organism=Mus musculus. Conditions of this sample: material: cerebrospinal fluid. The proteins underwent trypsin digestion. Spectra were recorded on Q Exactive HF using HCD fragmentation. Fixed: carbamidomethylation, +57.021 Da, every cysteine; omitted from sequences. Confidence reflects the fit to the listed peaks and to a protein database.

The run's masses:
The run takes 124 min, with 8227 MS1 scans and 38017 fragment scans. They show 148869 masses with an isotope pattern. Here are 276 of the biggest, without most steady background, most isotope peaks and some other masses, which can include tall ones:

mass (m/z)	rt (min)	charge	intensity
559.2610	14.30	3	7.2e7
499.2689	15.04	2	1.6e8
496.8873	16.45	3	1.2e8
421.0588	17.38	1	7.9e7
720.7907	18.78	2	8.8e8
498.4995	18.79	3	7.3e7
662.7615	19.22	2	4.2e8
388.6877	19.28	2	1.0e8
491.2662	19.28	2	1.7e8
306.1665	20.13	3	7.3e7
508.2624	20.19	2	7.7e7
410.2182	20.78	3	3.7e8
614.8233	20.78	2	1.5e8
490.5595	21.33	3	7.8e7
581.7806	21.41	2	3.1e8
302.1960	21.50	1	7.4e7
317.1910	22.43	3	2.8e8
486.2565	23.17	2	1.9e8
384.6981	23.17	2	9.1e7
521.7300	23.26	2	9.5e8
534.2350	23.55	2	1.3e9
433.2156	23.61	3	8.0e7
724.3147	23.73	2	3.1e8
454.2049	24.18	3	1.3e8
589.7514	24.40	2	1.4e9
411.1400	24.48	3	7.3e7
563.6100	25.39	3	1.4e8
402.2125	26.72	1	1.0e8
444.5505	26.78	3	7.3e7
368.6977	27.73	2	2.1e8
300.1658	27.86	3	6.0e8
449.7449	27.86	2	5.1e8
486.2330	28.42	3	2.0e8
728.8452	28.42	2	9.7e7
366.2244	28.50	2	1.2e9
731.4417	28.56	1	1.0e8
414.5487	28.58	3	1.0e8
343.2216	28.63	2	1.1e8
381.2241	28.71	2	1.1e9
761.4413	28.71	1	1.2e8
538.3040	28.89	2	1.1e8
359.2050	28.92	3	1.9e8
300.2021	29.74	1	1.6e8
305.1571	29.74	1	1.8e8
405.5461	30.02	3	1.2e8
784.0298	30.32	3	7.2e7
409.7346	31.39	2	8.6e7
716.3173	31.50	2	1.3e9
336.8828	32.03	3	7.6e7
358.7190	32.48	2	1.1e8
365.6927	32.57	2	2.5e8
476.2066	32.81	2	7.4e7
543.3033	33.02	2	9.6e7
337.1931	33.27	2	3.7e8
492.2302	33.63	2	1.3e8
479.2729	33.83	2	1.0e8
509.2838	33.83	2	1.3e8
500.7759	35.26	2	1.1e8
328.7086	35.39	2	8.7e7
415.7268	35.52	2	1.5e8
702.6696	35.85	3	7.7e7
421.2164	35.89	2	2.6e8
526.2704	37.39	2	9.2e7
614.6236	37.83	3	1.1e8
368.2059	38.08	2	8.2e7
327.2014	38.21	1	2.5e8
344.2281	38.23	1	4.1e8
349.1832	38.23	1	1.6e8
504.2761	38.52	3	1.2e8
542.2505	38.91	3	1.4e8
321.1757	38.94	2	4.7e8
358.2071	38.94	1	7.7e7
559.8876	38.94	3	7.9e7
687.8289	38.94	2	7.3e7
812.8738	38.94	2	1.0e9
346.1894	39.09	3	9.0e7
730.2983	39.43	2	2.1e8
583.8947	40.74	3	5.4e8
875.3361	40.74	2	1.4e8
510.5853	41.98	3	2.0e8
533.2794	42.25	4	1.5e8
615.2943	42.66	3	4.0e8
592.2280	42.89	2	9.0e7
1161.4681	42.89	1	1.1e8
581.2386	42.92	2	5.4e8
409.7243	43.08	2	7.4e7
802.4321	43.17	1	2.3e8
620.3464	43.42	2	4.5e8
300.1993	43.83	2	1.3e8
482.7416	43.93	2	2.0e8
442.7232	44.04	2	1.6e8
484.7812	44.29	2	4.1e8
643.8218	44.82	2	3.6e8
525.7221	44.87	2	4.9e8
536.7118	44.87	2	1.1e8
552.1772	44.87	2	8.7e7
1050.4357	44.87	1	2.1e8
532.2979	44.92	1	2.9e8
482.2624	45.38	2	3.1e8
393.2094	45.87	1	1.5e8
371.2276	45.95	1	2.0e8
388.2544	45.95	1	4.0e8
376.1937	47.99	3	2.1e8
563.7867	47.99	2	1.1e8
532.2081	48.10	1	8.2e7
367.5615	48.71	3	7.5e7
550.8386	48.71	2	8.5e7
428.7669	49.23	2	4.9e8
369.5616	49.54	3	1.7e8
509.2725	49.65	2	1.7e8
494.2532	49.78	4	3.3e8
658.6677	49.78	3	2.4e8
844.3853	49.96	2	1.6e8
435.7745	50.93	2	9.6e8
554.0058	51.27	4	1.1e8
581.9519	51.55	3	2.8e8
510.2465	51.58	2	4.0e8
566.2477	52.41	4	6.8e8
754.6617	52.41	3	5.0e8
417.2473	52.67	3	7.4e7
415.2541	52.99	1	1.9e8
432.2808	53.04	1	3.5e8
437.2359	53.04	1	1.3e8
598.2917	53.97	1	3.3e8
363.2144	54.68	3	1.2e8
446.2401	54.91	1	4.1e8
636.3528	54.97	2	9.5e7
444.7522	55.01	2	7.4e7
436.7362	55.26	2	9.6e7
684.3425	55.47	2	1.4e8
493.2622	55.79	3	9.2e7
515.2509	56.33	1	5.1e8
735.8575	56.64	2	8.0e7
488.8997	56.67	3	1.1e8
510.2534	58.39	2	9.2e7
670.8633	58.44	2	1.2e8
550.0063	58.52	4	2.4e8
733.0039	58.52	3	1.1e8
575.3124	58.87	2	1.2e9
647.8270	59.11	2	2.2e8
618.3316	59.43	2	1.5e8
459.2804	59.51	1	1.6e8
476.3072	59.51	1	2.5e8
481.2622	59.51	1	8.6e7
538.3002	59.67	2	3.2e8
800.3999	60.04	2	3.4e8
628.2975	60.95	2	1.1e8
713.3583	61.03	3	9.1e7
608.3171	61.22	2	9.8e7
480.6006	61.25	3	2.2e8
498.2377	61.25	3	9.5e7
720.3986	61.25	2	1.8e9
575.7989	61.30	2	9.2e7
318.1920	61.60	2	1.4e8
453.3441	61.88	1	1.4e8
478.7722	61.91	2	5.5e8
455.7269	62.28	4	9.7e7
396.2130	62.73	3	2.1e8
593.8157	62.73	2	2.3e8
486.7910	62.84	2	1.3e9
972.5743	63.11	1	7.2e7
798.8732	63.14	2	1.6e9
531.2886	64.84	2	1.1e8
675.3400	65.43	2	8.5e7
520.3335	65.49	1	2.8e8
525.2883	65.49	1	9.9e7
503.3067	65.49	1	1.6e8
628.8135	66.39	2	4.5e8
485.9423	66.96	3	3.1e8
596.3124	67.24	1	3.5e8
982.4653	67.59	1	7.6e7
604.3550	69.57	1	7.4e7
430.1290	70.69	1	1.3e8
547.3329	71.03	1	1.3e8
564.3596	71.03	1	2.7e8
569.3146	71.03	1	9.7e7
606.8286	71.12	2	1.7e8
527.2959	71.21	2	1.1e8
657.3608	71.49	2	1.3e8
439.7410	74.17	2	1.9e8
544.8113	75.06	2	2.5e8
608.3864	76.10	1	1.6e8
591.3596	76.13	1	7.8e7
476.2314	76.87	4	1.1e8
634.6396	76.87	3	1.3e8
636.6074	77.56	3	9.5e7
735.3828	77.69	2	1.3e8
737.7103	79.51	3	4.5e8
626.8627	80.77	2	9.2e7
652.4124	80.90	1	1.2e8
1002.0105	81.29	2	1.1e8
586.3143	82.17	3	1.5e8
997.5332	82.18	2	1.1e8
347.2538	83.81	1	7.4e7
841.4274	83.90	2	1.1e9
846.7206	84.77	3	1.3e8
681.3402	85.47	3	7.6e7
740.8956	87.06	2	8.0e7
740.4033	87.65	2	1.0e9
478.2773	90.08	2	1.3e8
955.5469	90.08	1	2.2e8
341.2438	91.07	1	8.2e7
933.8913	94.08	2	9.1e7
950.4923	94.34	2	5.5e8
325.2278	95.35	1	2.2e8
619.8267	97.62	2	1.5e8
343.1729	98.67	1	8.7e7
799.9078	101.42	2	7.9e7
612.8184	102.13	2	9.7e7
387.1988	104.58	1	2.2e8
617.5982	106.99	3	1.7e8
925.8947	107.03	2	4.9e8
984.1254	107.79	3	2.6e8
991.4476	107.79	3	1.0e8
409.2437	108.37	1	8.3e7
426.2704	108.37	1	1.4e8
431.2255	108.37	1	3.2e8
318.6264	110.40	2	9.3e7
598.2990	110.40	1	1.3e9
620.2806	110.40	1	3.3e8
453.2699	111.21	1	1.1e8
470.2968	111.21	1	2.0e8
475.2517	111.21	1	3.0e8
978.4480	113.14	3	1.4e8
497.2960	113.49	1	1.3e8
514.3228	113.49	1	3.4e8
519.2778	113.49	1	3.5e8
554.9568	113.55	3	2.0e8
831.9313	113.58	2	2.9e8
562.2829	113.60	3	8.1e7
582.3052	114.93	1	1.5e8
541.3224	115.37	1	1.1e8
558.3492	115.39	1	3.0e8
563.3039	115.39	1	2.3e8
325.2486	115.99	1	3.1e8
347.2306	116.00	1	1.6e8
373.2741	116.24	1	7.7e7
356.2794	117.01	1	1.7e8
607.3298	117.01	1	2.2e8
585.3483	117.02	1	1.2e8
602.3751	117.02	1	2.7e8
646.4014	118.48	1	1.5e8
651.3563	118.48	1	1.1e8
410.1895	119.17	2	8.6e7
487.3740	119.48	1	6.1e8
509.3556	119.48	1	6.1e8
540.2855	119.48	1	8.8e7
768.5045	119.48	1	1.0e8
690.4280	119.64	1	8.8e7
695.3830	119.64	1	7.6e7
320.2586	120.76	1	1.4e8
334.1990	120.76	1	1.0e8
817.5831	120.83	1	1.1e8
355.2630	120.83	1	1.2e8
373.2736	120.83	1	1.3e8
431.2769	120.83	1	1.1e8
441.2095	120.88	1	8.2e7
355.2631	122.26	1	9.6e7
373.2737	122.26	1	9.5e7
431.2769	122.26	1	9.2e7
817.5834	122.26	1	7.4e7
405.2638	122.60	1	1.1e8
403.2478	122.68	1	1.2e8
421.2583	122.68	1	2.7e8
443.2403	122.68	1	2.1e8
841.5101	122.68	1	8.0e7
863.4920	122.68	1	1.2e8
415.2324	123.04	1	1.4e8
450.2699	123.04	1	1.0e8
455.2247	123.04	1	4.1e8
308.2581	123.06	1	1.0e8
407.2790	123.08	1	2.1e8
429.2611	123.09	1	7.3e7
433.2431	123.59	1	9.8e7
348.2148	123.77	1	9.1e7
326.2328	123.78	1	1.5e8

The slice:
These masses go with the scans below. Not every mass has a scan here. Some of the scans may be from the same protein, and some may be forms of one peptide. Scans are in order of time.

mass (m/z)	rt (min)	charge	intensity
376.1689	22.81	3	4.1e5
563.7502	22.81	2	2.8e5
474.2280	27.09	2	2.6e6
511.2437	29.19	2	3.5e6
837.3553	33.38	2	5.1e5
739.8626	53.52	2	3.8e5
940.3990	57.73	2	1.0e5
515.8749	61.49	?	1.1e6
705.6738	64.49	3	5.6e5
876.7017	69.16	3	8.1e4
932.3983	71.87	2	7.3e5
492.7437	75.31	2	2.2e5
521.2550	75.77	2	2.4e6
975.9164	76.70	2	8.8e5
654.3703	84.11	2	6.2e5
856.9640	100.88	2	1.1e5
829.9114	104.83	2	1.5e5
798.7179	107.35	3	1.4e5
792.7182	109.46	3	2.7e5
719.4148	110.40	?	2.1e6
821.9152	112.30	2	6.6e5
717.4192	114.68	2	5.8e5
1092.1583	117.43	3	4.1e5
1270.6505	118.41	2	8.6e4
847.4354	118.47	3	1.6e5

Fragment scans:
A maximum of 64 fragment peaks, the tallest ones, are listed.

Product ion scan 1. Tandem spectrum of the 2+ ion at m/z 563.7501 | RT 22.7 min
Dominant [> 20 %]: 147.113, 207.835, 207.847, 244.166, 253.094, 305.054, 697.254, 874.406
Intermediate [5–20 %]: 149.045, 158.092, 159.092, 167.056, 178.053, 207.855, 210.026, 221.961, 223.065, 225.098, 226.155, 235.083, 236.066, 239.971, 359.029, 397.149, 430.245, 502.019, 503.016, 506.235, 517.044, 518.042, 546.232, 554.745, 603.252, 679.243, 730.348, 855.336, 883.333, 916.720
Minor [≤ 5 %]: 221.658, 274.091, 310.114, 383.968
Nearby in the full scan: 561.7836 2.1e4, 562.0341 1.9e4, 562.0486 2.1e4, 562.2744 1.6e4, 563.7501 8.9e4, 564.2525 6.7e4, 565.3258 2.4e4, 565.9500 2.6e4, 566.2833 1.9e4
Identified fragments:
| m/z | ion |
|---|---|
| 244.166 | y2 |
| 253.094 | b2 |
| 874.406 | y8 |
| 697.254 | b7 |
| 147.113 | y1 |
| 855.336 | a8 |
| 225.098 | a2 |
| 883.333 | b8 |
| 159.092 | imm W |
| 506.235 | y9(2+) |
| 226.155 | y2-18 |
| 679.243 | b7-18 |
| 430.245 | y3 |
| 235.083 | b2-18 |
| 554.745 | precursor-18(2+) |
| 397.149 | b4 |
| 730.348 | y6 |
| 310.114 | b3 |
Top candidate: DHGSENGWPK (99%)
From: Lymphocyte antigen 86 (Ly86, O88188)

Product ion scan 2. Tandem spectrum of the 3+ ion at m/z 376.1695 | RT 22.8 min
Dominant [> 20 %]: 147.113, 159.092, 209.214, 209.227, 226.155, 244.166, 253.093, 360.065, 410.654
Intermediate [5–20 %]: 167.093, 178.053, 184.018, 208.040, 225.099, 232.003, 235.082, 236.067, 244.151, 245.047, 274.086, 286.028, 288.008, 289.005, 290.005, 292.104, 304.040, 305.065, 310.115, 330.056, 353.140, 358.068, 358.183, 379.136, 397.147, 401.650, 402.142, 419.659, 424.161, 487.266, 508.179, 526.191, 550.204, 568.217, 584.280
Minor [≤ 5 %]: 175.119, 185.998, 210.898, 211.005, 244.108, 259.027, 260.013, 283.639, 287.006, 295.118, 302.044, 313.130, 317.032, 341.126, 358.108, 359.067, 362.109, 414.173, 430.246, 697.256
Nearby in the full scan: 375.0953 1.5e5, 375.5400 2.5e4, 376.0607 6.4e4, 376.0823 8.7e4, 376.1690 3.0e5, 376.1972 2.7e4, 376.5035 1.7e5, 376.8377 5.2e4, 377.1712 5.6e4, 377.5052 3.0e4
Same neutral mass as scan 1, at another charge and at about the same time. The peaks in common include scan 1's b2, b3, b4, b7, y1, y2 and y3.
Identified fragments:
| m/z | ion |
|---|---|
| 244.166 | y2 |
| 253.093 | b2 |
| 159.092 | imm W |
| 147.113 | y1 |
| 226.155 | y2-18 |
| 310.115 | b3 |
| 397.147 | b4 |
| 379.136 | b4-18 |
| 526.191 | b5 |
| 487.266 | y4 |
| 584.280 | y5-17 |
| 225.099 | a2 |
| 508.179 | b5-18 |
| 292.104 | b3-18 |
| 235.082 | b2-18 |
| 430.246 | y3 |
| 244.108 | internal GW |
| 697.256 | b7 |
Top candidate: DHGSENGWPK (99%)
From: Lymphocyte antigen 86 (Ly86, O88188)

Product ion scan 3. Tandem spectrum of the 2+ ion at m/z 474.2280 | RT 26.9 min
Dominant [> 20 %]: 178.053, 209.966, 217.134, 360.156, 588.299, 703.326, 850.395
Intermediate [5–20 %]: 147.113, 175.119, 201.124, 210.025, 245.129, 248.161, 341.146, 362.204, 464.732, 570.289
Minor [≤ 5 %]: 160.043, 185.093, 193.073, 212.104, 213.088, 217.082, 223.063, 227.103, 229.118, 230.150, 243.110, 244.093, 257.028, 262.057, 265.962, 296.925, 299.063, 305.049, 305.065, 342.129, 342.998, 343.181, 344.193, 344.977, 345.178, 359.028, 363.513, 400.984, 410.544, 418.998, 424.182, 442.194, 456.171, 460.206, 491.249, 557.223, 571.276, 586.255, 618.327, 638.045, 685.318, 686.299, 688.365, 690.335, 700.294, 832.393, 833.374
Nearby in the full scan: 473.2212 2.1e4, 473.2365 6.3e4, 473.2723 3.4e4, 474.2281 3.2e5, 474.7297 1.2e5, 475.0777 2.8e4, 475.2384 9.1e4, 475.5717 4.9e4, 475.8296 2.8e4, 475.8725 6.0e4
Identified fragments:
| m/z | ion |
|---|---|
| 588.299 | y5 |
| 217.134 | a2 |
| 850.395 | y7 |
| 703.326 | y6 |
| 360.156 | b3 |
| 362.204 | y3 |
| 245.129 | b2 |
| 341.146 | internal PEN |
| 147.113 | y1 |
| 570.289 | y5-18 |
| 248.161 | y2 |
| 227.103 | internal PE |
| 442.194 | internal PENT |
| 230.150 | y2-18 |
| 571.276 | y5-17 |
| 344.193 | y3-18 |
| 345.178 | y3-17 |
| 833.374 | y7-17 |
| 342.129 | internal DPE |
| 213.088 | internal DP |
| 686.299 | y6-17 |
| 685.318 | y6-18 |
| 586.255 | b5 |
| 456.171 | internal DPEN |
| 185.093 | internal DP-28 |
| 491.249 | y4 |
| 700.294 | b6 |
| 244.093 | internal EN |
Top candidate: PFDPENTK (99%)
From: Alpha-1-antitrypsin 1-5 (Serpina1e, Q00898)

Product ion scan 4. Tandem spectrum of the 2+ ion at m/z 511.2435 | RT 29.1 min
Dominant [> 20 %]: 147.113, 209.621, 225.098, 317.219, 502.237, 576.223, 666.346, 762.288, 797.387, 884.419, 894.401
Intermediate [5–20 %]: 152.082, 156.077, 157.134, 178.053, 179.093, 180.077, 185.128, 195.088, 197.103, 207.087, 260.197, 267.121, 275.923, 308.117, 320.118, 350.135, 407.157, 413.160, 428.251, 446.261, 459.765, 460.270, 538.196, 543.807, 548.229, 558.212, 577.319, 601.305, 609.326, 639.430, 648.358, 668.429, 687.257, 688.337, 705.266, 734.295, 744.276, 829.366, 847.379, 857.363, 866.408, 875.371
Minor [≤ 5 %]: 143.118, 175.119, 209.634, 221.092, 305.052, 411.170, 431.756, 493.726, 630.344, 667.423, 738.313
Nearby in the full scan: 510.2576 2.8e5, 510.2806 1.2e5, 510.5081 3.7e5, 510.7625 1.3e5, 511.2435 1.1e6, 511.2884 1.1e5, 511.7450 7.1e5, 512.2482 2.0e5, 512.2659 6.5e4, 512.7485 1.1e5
Identified fragments:
| m/z | ion |
|---|---|
| 884.419 | y8 |
| 147.113 | y1 |
| 225.098 | b2 |
| 502.237 | precursor-18(2+) |
| 797.387 | y7 |
| 317.219 | y3 |
| 762.288 | b7 |
| 666.346 | y6 |
| 576.223 | b5 |
| 744.276 | b7-18 |
| 446.261 | y4 |
| 197.103 | a2 |
| 847.379 | a8 |
| 857.363 | b8-18 |
| 260.197 | y2 |
| 609.326 | y5 |
| 875.371 | b8 |
| 548.229 | a5 |
| 350.135 | internal GYE |
| 687.257 | b6-18 |
| 734.295 | a7 |
| 866.408 | y8-18 |
| 413.160 | b4 |
| 407.157 | internal GYEG |
| 558.212 | b5-18 |
| 705.266 | b6 |
| 428.251 | y4-18 |
| 221.092 | internal GY |
Top candidate: HSMGYEGLK (99%)
From: Neuroserpin (Serpini1, O35684)

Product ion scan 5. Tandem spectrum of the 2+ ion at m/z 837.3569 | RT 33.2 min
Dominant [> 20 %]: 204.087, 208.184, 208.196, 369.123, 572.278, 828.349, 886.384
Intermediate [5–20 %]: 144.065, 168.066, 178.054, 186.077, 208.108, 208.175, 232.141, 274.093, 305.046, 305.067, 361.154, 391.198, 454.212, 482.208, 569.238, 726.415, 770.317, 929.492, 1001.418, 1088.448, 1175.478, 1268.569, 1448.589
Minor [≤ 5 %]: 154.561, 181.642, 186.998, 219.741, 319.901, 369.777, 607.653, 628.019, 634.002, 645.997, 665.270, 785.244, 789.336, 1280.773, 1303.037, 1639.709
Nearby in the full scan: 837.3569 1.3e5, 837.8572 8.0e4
Identified fragments:
| m/z | ion |
|---|---|
| 886.384 | y8 |
| 828.349 | precursor-18(2+) |
| 369.123 | b3-17 |
| 572.278 | y5 |
| 770.317 | b7-18 |
| 232.141 | y2 |
| 1175.478 | y11 |
| 208.108 | b2-18 |
| 1088.448 | y10 |
| 569.238 | b5-17 |
| 482.208 | b4-17 |
| 1448.589 | y13 |
| 1001.418 | y9 |
| 361.154 | internal CLS |
| 789.336 | y7 |
Top candidate: QPCLSSDPGCPQDGR (99%)
From: Biotinidase (Btd, Q8CIF4)

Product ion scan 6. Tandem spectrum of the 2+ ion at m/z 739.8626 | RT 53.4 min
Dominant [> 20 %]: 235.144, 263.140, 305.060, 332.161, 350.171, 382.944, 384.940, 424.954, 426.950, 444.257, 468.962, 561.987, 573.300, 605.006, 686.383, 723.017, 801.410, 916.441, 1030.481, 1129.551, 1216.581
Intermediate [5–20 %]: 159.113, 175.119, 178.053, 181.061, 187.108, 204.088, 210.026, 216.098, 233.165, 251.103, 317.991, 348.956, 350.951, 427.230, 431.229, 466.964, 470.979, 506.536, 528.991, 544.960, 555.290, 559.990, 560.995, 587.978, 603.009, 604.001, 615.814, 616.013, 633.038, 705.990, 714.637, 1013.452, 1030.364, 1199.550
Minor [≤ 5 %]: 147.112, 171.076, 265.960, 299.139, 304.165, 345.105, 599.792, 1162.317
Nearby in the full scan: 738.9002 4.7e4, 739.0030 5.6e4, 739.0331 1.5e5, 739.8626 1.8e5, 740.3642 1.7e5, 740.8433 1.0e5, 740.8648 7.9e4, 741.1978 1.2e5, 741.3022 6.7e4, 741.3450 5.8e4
Identified fragments:
| m/z | ion |
|---|---|
| 1030.481 | y9 |
| 444.257 | y4 |
| 1216.581 | y11 |
| 235.144 | a2 |
| 332.161 | b3-18 |
| 686.383 | y6 |
| 1129.551 | y10 |
| 263.140 | b2 |
| 350.171 | b3 |
| 801.410 | y7 |
| 916.441 | y8 |
| 573.300 | y5 |
| 159.113 | internal SV-28 |
| 175.119 | y1 |
| 1013.452 | y9-17 |
| 187.108 | internal SV |
| 431.229 | b4-18 |
| 427.230 | y4-17 |
| 1199.550 | y11-17 |
| 251.103 | internal YS |
| 555.290 | y5-18 |
| 599.792 | y11-18(2+) |
| 345.105 | internal NDD |
Top candidate: VYSVNDDLEPATR (99%)
From: Expressed sequence AI182371 (AI182371, A2AS37)

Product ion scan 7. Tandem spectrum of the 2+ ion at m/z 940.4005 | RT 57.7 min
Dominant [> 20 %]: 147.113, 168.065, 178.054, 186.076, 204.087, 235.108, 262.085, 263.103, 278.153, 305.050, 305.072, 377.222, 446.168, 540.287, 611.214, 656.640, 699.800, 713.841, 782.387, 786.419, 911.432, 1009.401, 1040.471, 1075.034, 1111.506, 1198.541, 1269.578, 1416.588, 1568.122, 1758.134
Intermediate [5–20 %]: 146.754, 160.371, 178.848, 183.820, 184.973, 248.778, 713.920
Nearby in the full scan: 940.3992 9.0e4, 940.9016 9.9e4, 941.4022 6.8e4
Identified fragments:
| m/z | ion |
|---|---|
| 278.153 | y2 |
| 1198.541 | y10 |
| 235.108 | a2 |
| 1111.506 | y9 |
| 1269.578 | y11 |
| 1040.471 | y8 |
| 540.287 | y4 |
| 147.113 | y1 |
| 377.222 | y3 |
| 911.432 | y7 |
| 782.387 | y6 |
| 263.103 | b2 |
| 611.214 | b5 |
| 262.085 | internal NM[Oxidation] |
| 699.800 | y12-18(2+) |
| 446.168 | b4-18 |
Top candidate: DFSNM[Oxidation]ASAEENQYVMK (99%)
From: Neuroserpin (Serpini1, O35684)

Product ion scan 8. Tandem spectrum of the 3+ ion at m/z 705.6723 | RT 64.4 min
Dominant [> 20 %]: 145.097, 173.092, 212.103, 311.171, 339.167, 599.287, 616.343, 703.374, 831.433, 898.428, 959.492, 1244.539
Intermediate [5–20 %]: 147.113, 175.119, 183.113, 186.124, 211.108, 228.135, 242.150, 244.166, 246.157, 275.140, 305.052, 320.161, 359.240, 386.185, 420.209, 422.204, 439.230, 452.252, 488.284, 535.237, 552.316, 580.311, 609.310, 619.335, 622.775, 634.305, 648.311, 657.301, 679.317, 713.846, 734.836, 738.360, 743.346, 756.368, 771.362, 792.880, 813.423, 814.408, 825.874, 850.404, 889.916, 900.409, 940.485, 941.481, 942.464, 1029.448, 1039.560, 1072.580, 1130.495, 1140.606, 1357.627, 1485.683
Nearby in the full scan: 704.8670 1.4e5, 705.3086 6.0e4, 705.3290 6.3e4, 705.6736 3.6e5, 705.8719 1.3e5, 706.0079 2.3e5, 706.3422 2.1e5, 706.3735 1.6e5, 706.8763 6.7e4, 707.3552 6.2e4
Identified fragments:
| m/z | ion |
|---|---|
| 173.092 | b2 |
| 145.097 | a2 |
| 599.287 | y16(3+) |
| 898.428 | y16(2+) |
| 311.171 | internal PNV |
| 1244.539 | y11 |
| 439.230 | internal PNVQ |
| 535.237 | y5 |
| 771.362 | y7 |
| 1357.627 | y12 |
| 420.209 | y4 |
| 734.836 | y13-17(2+) |
| 889.916 | y16-17(2+) |
| 147.113 | y1 |
| 900.409 | y8 |
| 634.305 | y6 |
| 679.317 | y12(2+) |
| 648.311 | y17(3+) |
| 1130.495 | y10 |
| 792.880 | y14(2+) |
| 743.346 | y13(2+) |
| 622.775 | y11(2+) |
| 320.161 | b3 |
| 1485.683 | y13 |
| 1029.448 | y9 |
| 552.316 | internal PNVQI |
| 386.185 | y7(2+) |
Top candidate: TAFPNVQINTEEHVDASDK (99%)
From: Golgi-resident adenosine 3',5'-bisphosphate 3'-phosphatase (Bpnt2, Q80V26)

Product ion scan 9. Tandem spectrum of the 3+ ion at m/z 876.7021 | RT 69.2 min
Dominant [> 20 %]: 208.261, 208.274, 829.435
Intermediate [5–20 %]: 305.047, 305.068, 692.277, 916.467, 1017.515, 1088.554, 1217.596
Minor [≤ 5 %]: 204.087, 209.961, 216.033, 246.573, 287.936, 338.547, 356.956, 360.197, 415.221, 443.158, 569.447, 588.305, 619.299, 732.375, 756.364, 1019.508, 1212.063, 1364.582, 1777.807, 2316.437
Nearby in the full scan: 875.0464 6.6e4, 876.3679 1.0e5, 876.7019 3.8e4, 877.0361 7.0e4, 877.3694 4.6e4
Identified fragments:
| m/z | ion |
|---|---|
| 829.435 | y7 |
| 1017.515 | y9 |
| 916.467 | y8 |
| 1217.596 | y11 |
| 1088.554 | y10 |
| 692.277 | b6 |
| 732.375 | y6 |
| 415.221 | y7(2+) |
| 619.299 | y5 |
| 360.197 | y3 |
Top candidate: MSCVDVNECDEAEATSPLCVNAR at M+1 (90%)
From: Latent-transforming growth factor beta-binding protein 4 (Ltbp4, Q8K4G1)

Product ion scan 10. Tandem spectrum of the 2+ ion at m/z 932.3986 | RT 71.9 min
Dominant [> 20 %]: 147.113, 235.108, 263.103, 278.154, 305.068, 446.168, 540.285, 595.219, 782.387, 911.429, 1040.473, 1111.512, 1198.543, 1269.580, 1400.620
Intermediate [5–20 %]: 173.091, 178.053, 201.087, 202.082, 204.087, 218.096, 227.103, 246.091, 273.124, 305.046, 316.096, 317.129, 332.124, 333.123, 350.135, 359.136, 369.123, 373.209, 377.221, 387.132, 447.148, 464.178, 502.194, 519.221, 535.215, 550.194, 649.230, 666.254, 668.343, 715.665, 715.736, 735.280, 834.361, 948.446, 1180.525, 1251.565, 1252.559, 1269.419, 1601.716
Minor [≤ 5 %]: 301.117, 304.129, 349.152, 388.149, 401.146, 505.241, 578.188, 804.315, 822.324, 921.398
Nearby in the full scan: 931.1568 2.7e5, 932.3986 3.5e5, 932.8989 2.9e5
Compared with scan 7, the neutral mass is about 16.00 Da lighter. Recurring here: scan 7's y3, y4, y6, y7, y8, y9, y10 and y11. Moved by the same mass: that scan's b5 to 595.219.
Identified fragments:
| m/z | ion |
|---|---|
| 1198.543 | y10 |
| 1269.580 | y11 |
| 235.108 | a2 |
| 1111.512 | y9 |
| 263.103 | b2 |
| 1040.473 | y8 |
| 278.154 | y2 |
| 911.429 | y7 |
| 595.219 | b5 |
| 540.285 | y4 |
| 147.113 | y1 |
| 446.168 | b4-18 |
| 1400.620 | y12 |
| 782.387 | y6 |
| 377.221 | y3 |
| 332.124 | b3-18 |
| 202.082 | internal SN |
| 464.178 | b4 |
| 333.123 | internal SNM |
| 1252.559 | y11-17 |
| 666.254 | b6 |
| 350.135 | b3 |
| 649.230 | b6-17 |
| 201.087 | internal AE |
| 1251.565 | y11-18 |
| 668.343 | y5 |
| 246.091 | internal NM |
| 535.215 | internal ENQY |
| 1180.525 | y10-18 |
| 735.280 | b7-18 |
| 447.148 | b4-17 |
| 173.091 | internal AE-28 |
| 218.096 | internal NM-28 |
| 317.129 | internal NMA |
| 349.152 | internal FSN |
| 505.241 | internal NQYV |
| 578.188 | b5-17 |
Top candidate: DFSNMASAEENQYVMK (99%)
From: Neuroserpin (Serpini1, O35684)

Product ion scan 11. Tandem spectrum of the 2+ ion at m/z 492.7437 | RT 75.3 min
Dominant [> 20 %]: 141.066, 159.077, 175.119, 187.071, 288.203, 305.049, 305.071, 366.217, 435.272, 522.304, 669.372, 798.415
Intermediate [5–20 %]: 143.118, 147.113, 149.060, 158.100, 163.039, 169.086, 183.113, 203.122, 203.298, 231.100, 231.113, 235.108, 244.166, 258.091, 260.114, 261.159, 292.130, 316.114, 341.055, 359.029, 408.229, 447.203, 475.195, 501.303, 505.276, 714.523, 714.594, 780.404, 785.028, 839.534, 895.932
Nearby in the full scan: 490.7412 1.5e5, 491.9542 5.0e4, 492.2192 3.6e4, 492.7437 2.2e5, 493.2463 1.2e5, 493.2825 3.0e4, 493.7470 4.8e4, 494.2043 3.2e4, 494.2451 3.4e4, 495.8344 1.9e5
Identified fragments:
| m/z | ion |
|---|---|
| 669.372 | y5 |
| 798.415 | y6 |
| 522.304 | y4 |
| 187.071 | b2 |
| 159.077 | a2 |
| 175.119 | y1 |
| 288.203 | y2 |
| 435.272 | y3 |
| 780.404 | y6-18 |
| 235.108 | internal FS |
| 316.114 | b3 |
| 505.276 | y4-17 |
| 261.159 | internal FL |
Top candidate: GEEFSFLR (99%)
From: Neuroserpin (Serpini1, O35684)

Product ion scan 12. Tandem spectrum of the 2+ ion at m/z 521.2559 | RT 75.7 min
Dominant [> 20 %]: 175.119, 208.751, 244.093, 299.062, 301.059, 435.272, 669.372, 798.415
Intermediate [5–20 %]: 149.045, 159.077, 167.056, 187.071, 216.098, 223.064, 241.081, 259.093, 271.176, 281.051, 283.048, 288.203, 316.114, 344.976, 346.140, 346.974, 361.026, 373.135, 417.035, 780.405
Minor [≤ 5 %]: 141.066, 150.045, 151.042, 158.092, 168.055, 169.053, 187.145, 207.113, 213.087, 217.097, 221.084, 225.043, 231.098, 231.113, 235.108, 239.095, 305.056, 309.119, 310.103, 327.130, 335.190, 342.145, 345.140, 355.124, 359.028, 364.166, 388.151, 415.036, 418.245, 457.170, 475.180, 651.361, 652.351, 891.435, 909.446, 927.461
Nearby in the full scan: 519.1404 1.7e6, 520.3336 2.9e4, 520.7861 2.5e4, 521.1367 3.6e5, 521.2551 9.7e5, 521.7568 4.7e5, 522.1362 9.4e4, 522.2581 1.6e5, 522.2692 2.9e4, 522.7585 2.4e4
Compared with scan 11, this peptide measures about 57.02 Da heavier. The peaks in common include that scan's y1, y2, y3, y5 and y6. Shifted by that mass: that scan's b2 to 244.093 (b3 here), b3 to 373.135 (b4 here).
Identified fragments:
| m/z | ion |
|---|---|
| 669.372 | y5 |
| 798.415 | y6 |
| 175.119 | y1 |
| 435.272 | y3 |
| 244.093 | b3 |
| 780.405 | y6-18 |
| 288.203 | y2 |
| 259.093 | internal EE |
| 241.081 | internal EE-18 |
| 187.071 | internal GE |
| 373.135 | b4 |
| 271.176 | y2-17 |
| 216.098 | a3 |
| 159.077 | internal GE-28 |
| 316.114 | internal GEE |
| 927.461 | y7 |
| 355.124 | b4-18 |
| 235.108 | internal FS |
| 651.361 | y5-18 |
| 909.446 | y7-18 |
| 231.098 | internal EE-28 |
| 207.113 | internal FS-28 |
| 217.097 | internal FS-18 |
| 335.190 | y5(2+) |
| 652.351 | y5-17 |
| 158.092 | y1-17 |
| 345.140 | a4 |
| 418.245 | y3-17 |
Top candidate: GGEEFSFLR (99%)
From: Neuroserpin (Serpini1, O35684)

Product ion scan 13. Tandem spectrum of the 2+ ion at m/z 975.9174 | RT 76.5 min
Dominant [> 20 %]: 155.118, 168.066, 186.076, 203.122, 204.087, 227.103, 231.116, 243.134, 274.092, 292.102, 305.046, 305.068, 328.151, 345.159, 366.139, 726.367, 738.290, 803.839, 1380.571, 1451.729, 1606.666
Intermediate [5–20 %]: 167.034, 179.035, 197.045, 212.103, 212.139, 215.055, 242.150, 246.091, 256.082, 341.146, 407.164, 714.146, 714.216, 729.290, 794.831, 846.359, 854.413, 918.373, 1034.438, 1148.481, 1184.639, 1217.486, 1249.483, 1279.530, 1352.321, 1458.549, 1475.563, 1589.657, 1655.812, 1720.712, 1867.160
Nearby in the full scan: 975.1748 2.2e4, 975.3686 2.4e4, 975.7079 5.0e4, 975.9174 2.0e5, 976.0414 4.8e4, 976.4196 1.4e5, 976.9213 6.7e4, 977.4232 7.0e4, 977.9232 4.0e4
Identified fragments:
| m/z | ion |
|---|---|
| 203.122 | a2 |
| 231.116 | b2 |
| 1606.666 | y14 |
| 345.159 | b3 |
| 803.839 | y14(2+) |
| 1380.571 | y12 |
| 243.134 | y2-18 |
| 328.151 | internal PET |
| 1148.481 | y10 |
| 341.146 | internal NPE |
| 1279.530 | y11 |
| 846.359 | y7 |
| 1589.657 | y14-17 |
| 1720.712 | y15 |
| 794.831 | y14-18(2+) |
| 1034.438 | y9 |
Top candidate: VMNPETMNTSGHDFEEL (90%)
From: Neuroserpin (Serpini1, O35684)

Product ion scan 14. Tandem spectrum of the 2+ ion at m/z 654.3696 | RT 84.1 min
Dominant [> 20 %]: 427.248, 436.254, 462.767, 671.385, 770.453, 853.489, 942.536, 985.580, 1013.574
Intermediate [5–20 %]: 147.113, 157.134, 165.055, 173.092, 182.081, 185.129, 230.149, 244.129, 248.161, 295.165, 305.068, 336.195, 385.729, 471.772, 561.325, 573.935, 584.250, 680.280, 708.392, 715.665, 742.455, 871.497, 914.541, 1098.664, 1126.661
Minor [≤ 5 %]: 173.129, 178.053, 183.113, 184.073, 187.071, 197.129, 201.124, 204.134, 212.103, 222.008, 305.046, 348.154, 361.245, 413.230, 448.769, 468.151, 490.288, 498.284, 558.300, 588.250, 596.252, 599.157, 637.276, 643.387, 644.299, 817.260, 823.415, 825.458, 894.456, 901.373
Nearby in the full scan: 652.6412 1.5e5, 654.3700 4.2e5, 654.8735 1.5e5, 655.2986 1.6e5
Identified fragments:
| m/z | ion |
|---|---|
| 1013.574 | b11 |
| 427.248 | b9-18(2+) |
| 462.767 | b10-18(2+) |
| 436.254 | b9(2+) |
| 985.580 | a11 |
| 671.385 | b7 |
| 770.453 | b8 |
| 942.536 | b10 |
| 853.489 | b9-18 |
| 295.165 | y2 |
| 182.081 | y1 |
| 871.497 | b9 |
| 1126.661 | b12 |
| 385.729 | b8(2+) |
| 1098.664 | a12 |
| 471.772 | b10(2+) |
| 336.195 | b7(2+) |
| 244.129 | internal TAA |
| 914.541 | a10 |
| 185.129 | internal AL |
| 173.092 | internal TA |
| 157.134 | internal AL-28 |
| 742.455 | a8 |
| 183.113 | internal LS-18 |
| 558.300 | b6 |
| 201.124 | internal LS |
| 173.129 | internal LS-28 |
| 498.284 | b11-18(2+) |
| 643.387 | a7 |
Top candidate: RGLSSGLVTAALY (99%)
From: Biotinidase (Btd, Q8CIF4)

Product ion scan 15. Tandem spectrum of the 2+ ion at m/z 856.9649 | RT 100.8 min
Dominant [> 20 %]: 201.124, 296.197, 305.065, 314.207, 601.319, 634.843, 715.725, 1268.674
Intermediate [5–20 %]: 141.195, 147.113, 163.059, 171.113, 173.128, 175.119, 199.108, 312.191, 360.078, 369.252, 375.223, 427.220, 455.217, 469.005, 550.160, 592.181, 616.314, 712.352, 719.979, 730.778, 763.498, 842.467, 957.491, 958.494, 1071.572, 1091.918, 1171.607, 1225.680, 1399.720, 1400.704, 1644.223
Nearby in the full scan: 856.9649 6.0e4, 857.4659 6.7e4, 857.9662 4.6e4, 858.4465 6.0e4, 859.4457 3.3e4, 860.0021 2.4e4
Identified fragments:
| m/z | ion |
|---|---|
| 296.197 | b3-18 |
| 1268.674 | y11 |
| 601.319 | y5 |
| 314.207 | b3 |
| 634.843 | y11(2+) |
| 201.124 | b2 |
| 427.220 | internal PTID |
| 958.494 | y8 13C |
| 957.491 | y8 |
| 173.128 | a2 |
| 1171.607 | y10 |
| 312.191 | internal PTI |
| 199.108 | internal PT |
| 712.352 | y6-17 |
| 375.223 | y3 |
| 171.113 | internal PT-28 |
| 842.467 | y7 |
| 1399.720 | y12 |
| 455.217 | internal PEVE |
| 147.113 | y1 |
Top candidate: ISIMPTIDLQPEVEK (99%)
From: Expressed sequence AI182371 (AI182371, A2AS37)

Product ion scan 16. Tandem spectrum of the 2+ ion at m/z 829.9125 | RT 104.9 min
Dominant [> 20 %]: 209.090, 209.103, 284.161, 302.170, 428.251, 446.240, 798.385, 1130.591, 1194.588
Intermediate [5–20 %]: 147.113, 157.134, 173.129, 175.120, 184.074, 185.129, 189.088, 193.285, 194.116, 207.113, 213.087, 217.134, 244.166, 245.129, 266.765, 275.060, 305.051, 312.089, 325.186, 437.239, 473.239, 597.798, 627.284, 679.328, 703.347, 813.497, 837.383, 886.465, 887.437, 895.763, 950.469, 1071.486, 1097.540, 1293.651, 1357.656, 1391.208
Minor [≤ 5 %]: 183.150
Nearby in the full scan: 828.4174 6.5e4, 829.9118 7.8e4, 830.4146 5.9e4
Identified fragments:
| m/z | ion |
|---|---|
| 1194.588 | y10 |
| 284.161 | b3-18 |
| 1130.591 | y10-64 |
| 302.170 | b3 |
| 428.251 | y4 |
| 950.469 | y8 |
| 597.798 | y10(2+) |
| 1097.540 | y9 |
| 189.088 | b2 |
| 244.166 | y2 |
| 679.328 | y11(2+) |
| 147.113 | y1 |
| 1293.651 | y11-64 |
| 837.383 | y7 |
| 1357.656 | y11 |
| 886.465 | y8-64 |
| 473.239 | internal PFLD |
Top candidate: TSIYPFLDFM[Oxidation]PSPK (99%)
From: Biotinidase (Btd, Q8CIF4)

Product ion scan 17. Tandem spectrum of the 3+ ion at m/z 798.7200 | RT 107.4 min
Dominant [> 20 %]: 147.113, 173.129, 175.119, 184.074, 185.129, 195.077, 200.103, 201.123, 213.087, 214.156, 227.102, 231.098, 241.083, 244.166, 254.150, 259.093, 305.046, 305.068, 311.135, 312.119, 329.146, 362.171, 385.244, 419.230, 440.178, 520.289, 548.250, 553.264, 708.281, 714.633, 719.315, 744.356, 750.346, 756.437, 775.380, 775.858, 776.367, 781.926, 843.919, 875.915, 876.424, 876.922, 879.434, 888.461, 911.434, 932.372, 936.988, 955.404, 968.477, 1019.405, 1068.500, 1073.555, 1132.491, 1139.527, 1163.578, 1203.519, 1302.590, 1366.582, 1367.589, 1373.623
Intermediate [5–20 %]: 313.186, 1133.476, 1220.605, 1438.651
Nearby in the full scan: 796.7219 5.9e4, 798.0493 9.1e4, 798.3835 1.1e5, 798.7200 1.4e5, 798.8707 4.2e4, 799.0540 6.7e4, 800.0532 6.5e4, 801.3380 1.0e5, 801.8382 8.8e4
Identified fragments:
| m/z | ion |
|---|---|
| 911.434 | y16(2+) |
| 329.146 | internal EAQ |
| 312.119 | b3-18 |
| 955.404 | y8-64 |
| 1019.405 | y8 |
| 440.178 | b4-18 |
| 241.083 | b2-18 |
| 548.250 | y4 |
| 876.922 | y15(2+) 13C2 |
| 231.098 | a2 |
| 775.858 | y13(2+) |
| 259.093 | b2 |
| 1373.623 | y12-64 |
| 1302.590 | y11-64 |
| 879.434 | y16-64(2+) |
| 1367.589 | y11 13C |
| 876.424 | y15(2+) 13C |
| 1132.491 | y9 |
| 1366.582 | y11 |
| 932.372 | y7 |
| 385.244 | internal LATV |
| 553.264 | b5-18 |
| 708.281 | y5 |
| 175.119 | y1 |
| 843.919 | y15-64(2+) |
| 1203.519 | y10 |
| 719.315 | y12(2+) |
| 875.915 | y15(2+) |
| 419.230 | internal LAYA |
| 311.135 | internal EAQ-18 |
| 1139.527 | y10-64 |
| 313.186 | internal AQL |
Top candidate: EEAQLATVLAYALSSHCPEM[Oxidation]R at M+2 (95%) / EEAQLATVLAYALSSHCP[Oxidation]EMR at M+2 (5%)
From: Beta-1,4-glucuronyltransferase 1 (B4gat1, Q8BWP8)

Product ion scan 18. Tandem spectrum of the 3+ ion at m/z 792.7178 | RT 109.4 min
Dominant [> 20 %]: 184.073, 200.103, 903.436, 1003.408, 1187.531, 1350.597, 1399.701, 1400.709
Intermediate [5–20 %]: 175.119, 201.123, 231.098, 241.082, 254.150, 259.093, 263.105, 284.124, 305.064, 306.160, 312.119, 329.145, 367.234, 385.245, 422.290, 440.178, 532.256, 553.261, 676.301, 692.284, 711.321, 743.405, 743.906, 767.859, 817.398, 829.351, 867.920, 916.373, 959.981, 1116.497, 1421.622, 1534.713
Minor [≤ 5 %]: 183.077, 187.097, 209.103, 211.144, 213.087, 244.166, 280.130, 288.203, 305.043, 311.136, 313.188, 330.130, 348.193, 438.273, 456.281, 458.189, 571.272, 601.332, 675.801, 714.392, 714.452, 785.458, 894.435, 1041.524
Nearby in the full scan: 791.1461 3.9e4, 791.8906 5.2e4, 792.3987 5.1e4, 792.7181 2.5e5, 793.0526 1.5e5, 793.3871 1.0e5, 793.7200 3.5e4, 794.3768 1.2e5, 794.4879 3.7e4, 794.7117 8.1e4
Identified fragments:
| m/z | ion |
|---|---|
| 1003.408 | y8 |
| 200.103 | internal AQ |
| 1187.531 | y10 |
| 1350.597 | y11 |
| 903.436 | y16(2+) |
| 867.920 | y15(2+) |
| 1421.622 | y12 |
| 440.178 | b4-18 |
| 1116.497 | y9 |
| 312.119 | b3-18 |
| 259.093 | b2 |
| 767.859 | y13(2+) |
| 959.981 | y17(2+) |
| 329.145 | internal EAQ |
| 241.082 | b2-18 |
| 829.351 | y6 |
| 231.098 | a2 |
| 692.284 | y5 |
| 916.373 | y7 |
| 532.256 | y4 |
| 1534.713 | y13 |
| 711.321 | y12(2+) |
| 306.160 | y2 |
| 553.261 | b5-18 |
| 385.245 | internal LATV |
| 175.119 | y1 |
| 201.123 | internal TV |
| 817.398 | y14(2+) |
| 894.435 | y16-18(2+) |
| 458.189 | b4 |
| 311.136 | internal EAQ-18 |
| 348.193 | internal LAY |
| 571.272 | b5 |
| 313.188 | internal AQL |
| 675.801 | y11(2+) |
| 330.130 | b3 |
| 209.103 | y3-18(2+) |
Top candidate: EEAQLATVLAYALSSHCPEMR (99%)
From: Beta-1,4-glucuronyltransferase 1 (B4gat1, Q8BWP8)

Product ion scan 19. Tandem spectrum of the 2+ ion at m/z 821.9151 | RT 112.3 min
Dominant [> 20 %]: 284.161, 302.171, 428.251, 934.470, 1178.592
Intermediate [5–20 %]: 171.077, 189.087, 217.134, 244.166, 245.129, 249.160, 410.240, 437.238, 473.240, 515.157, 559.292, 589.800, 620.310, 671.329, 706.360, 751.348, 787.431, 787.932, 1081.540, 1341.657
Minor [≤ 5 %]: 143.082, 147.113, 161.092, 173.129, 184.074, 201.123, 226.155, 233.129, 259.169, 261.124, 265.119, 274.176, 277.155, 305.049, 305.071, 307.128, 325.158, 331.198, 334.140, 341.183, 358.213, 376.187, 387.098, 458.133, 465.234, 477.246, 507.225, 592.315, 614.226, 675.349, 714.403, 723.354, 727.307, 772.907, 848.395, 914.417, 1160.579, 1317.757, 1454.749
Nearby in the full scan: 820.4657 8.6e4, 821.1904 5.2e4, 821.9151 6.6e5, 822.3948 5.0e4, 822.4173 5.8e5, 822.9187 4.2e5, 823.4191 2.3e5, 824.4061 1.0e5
Compared with scan 16, this peptide measures about 15.99 Da lighter. Recurring here: scan 16's b2, b3, y1, y2 and y4. Moved by the same mass, divided by the ion's charge: scan 16's y8 to 934.470, y9 to 1081.540, y10 to 1178.592, y10(2+) to 589.800, y11 to 1341.657.
Identified fragments:
| m/z | ion |
|---|---|
| 1178.592 | y10 |
| 284.161 | b3-18 |
| 428.251 | y4 |
| 302.171 | b3 |
| 934.470 | y8 |
| 706.360 | y6 |
| 1341.657 | y11 |
| 244.166 | y2 |
| 189.087 | b2 |
| 589.800 | y10(2+) |
| 1081.540 | y9 |
| 245.129 | internal PF |
| 473.240 | internal PFLD |
| 410.240 | y4-18 |
| 559.292 | y5 |
| 217.134 | internal PF-28 |
| 671.329 | y11(2+) |
| 620.310 | internal PFLDF |
| 437.238 | a4 |
| 751.348 | internal PFLDFM |
| 249.160 | internal IY-28 |
| 171.077 | b2-18 |
| 358.213 | internal PFL |
| 161.092 | a2 |
| 226.155 | y2-18 |
| 173.129 | internal SI-28 |
| 376.187 | internal FLD |
| 465.234 | b4 |
| 277.155 | internal IY |
| 233.129 | internal YP-28 |
| 147.113 | y1 |
| 201.123 | internal SI |
| 1160.579 | y10-18 |
| 331.198 | y3 |
| 507.225 | internal LDFM |
| 261.124 | internal YP |
| 1454.749 | y12 |
| 274.176 | a3 |
Top candidate: TSIYPFLDFMPSPK (99%)
From: Biotinidase (Btd, Q8CIF4)

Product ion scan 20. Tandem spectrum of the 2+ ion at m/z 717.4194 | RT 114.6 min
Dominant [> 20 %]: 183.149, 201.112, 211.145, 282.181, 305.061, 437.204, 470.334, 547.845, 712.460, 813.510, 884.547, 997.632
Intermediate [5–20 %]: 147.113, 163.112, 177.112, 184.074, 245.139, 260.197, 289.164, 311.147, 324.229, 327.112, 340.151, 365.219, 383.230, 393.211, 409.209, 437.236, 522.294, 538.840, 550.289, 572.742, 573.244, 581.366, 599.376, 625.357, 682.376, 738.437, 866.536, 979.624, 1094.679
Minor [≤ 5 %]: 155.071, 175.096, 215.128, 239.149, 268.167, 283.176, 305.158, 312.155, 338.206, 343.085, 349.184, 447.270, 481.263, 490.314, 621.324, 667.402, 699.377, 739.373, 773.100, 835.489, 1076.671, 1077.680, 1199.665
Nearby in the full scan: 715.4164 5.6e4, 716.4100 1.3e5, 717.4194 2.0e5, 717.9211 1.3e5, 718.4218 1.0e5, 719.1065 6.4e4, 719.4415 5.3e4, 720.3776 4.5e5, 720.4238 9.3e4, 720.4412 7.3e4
Identified fragments:
| m/z | ion |
|---|---|
| 884.547 | y8 |
| 183.149 | internal PL-28 |
| 470.334 | y4 |
| 813.510 | y7 |
| 211.145 | internal PL |
| 437.204 | b4 |
| 547.845 | y10(2+) |
| 712.460 | y6 |
| 282.181 | internal PLA |
| 997.632 | y9 |
| 1094.679 | y10 |
| 599.376 | y5 |
| 260.197 | y2 |
| 550.289 | b5 |
| 522.294 | a5 |
| 538.840 | y10-18(2+) |
| 147.113 | y1 |
| 625.357 | internal PLATLE |
| 409.209 | a4 |
| 383.230 | internal PLAT |
| 866.536 | y8-18 |
| 581.366 | y5-18 |
| 340.151 | b3 |
| 324.229 | internal PLL |
| 979.624 | y9-18 |
| 621.324 | b6 |
| 312.155 | a3 |
| 1077.680 | y10-18 13C |
| 1076.671 | y10-18 |
| 490.314 | y9-18(2+) |
Top candidate: [Gln->pyro-Glu]-QEVPLATLEPLLK (99%)
From: Neuroserpin (Serpini1, O35684)

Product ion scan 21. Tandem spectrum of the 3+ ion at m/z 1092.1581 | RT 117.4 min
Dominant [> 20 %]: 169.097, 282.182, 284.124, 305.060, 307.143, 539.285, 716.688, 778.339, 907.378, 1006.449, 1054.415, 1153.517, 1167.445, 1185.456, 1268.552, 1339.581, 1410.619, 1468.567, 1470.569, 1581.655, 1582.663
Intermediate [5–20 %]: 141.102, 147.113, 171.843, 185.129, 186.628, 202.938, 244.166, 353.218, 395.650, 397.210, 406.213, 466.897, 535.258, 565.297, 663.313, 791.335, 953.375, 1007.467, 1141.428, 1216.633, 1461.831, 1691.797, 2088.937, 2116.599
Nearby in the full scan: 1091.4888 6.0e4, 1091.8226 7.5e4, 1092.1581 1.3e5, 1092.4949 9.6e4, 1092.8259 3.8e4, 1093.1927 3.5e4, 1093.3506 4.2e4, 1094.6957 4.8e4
Identified fragments: -
Top candidate: no peptide assigned

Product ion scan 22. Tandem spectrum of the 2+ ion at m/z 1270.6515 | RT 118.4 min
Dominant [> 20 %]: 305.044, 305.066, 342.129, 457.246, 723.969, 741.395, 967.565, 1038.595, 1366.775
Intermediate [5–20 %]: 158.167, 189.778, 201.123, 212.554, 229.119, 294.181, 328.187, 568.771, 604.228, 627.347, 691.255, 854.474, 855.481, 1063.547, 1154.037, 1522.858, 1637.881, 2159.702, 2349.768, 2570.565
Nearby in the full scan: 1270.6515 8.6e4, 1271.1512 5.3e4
Identified fragments:
| m/z | ion |
|---|---|
| 1366.775 | y12 |
| 741.395 | y6 |
| 457.246 | y3 |
| 1038.595 | y9 |
| 342.129 | internal PED |
| 967.565 | y8 |
| 328.187 | b3 |
| 604.228 | internal PEDFD |
| 1522.858 | y14 |
| 229.119 | b2 |
| 1637.881 | y15 |
| 294.181 | y2 |
| 855.481 | y7 13C |
| 1063.547 | y19(2+) |
| 854.474 | y7 |
| 201.123 | a2 |
| 627.347 | y5 |
Top candidate: DLVSPEDFDGVTNLALINAVYFK (99%)
From: Neuroserpin (Serpini1, O35684)

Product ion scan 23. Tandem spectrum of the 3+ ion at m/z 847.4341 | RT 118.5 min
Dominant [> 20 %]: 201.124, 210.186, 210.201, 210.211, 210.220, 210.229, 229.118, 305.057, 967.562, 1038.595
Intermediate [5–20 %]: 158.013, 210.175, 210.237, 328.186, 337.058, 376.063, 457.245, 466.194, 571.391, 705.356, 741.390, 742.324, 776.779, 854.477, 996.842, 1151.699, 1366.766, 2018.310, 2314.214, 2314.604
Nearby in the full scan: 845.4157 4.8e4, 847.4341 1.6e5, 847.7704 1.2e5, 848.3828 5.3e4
Same neutral mass as scan 22, in a different charge state and at about the same time. Recurring here: that scan's b2, b3, y3, y6, y7, y8, y9 and y12.
Identified fragments:
| m/z | ion |
|---|---|
| 201.124 | a2 |
| 229.118 | b2 |
| 1038.595 | y9 |
| 967.562 | y8 |
| 854.477 | y7 |
| 328.186 | b3 |
| 457.245 | y3 |
| 741.390 | y6 |
| 1366.766 | y12 |
Top candidate: DLVSPEDFDGVTNLALINAVYFK (90%)
From: Neuroserpin (Serpini1, O35684)

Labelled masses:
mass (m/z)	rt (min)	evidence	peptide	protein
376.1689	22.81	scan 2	DHGSENGWPK	Ly86
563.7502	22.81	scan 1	DHGSENGWPK	Ly86
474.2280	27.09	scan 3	PFDPENTK	Serpina1e
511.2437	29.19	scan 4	HSMGYEGLK	Serpini1
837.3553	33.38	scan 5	QPCLSSDPGCPQDGR	Btd
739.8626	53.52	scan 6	VYSVNDDLEPATR	Expressed sequence AI182371 (A2AS37)
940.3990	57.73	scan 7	DFSNM[Oxidation]ASAEENQYVMK	Serpini1
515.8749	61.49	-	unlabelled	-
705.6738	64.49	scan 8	TAFPNVQINTEEHVDASDK	Bpnt2
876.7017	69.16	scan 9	MSCVDVNECDEAEATSPLCVNAR at M+1	Ltbp4
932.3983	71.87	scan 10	DFSNMASAEENQYVMK	Serpini1
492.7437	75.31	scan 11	GEEFSFLR	Serpini1
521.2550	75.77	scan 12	GGEEFSFLR	Serpini1
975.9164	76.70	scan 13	VMNPETMNTSGHDFEEL	Serpini1
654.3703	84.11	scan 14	RGLSSGLVTAALY	Btd
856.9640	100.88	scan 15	ISIMPTIDLQPEVEK	Expressed sequence AI182371 (A2AS37)
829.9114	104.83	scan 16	TSIYPFLDFM[Oxidation]PSPK	Btd
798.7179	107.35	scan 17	EEAQLATVLAYALSSHCPEM[Oxidation]R at M+2 (site uncertain)	B4gat1
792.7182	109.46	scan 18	EEAQLATVLAYALSSHCPEMR	B4gat1
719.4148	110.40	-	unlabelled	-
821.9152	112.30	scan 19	TSIYPFLDFMPSPK	Btd
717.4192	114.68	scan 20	[Gln->pyro-Glu]-QEVPLATLEPLLK	Serpini1
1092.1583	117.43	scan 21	unlabelled	-
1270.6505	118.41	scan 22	DLVSPEDFDGVTNLALINAVYFK	Serpini1
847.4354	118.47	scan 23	DLVSPEDFDGVTNLALINAVYFK	Serpini1

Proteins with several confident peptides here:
- Scans 4, 7, 10, 11, 12, 13, 20, 22 and 23: 7 peptides of Neuroserpin (Serpini1, O35684). These scans cover residues 74-107, 165-187, 260-272 and 394-410 of its 410 residues.
- Scans 5, 14, 16 and 19: 3 peptides of Biotinidase (Btd, Q8CIF4). These scans cover residues 100-113, 154-168 and 501-513 of its 520 residues.
- Scans 6 and 15: 2 peptides of Expressed sequence AI182371 (AI182371, A2AS37). These scans cover residues 153-165 and 236-250 of its 356 residues.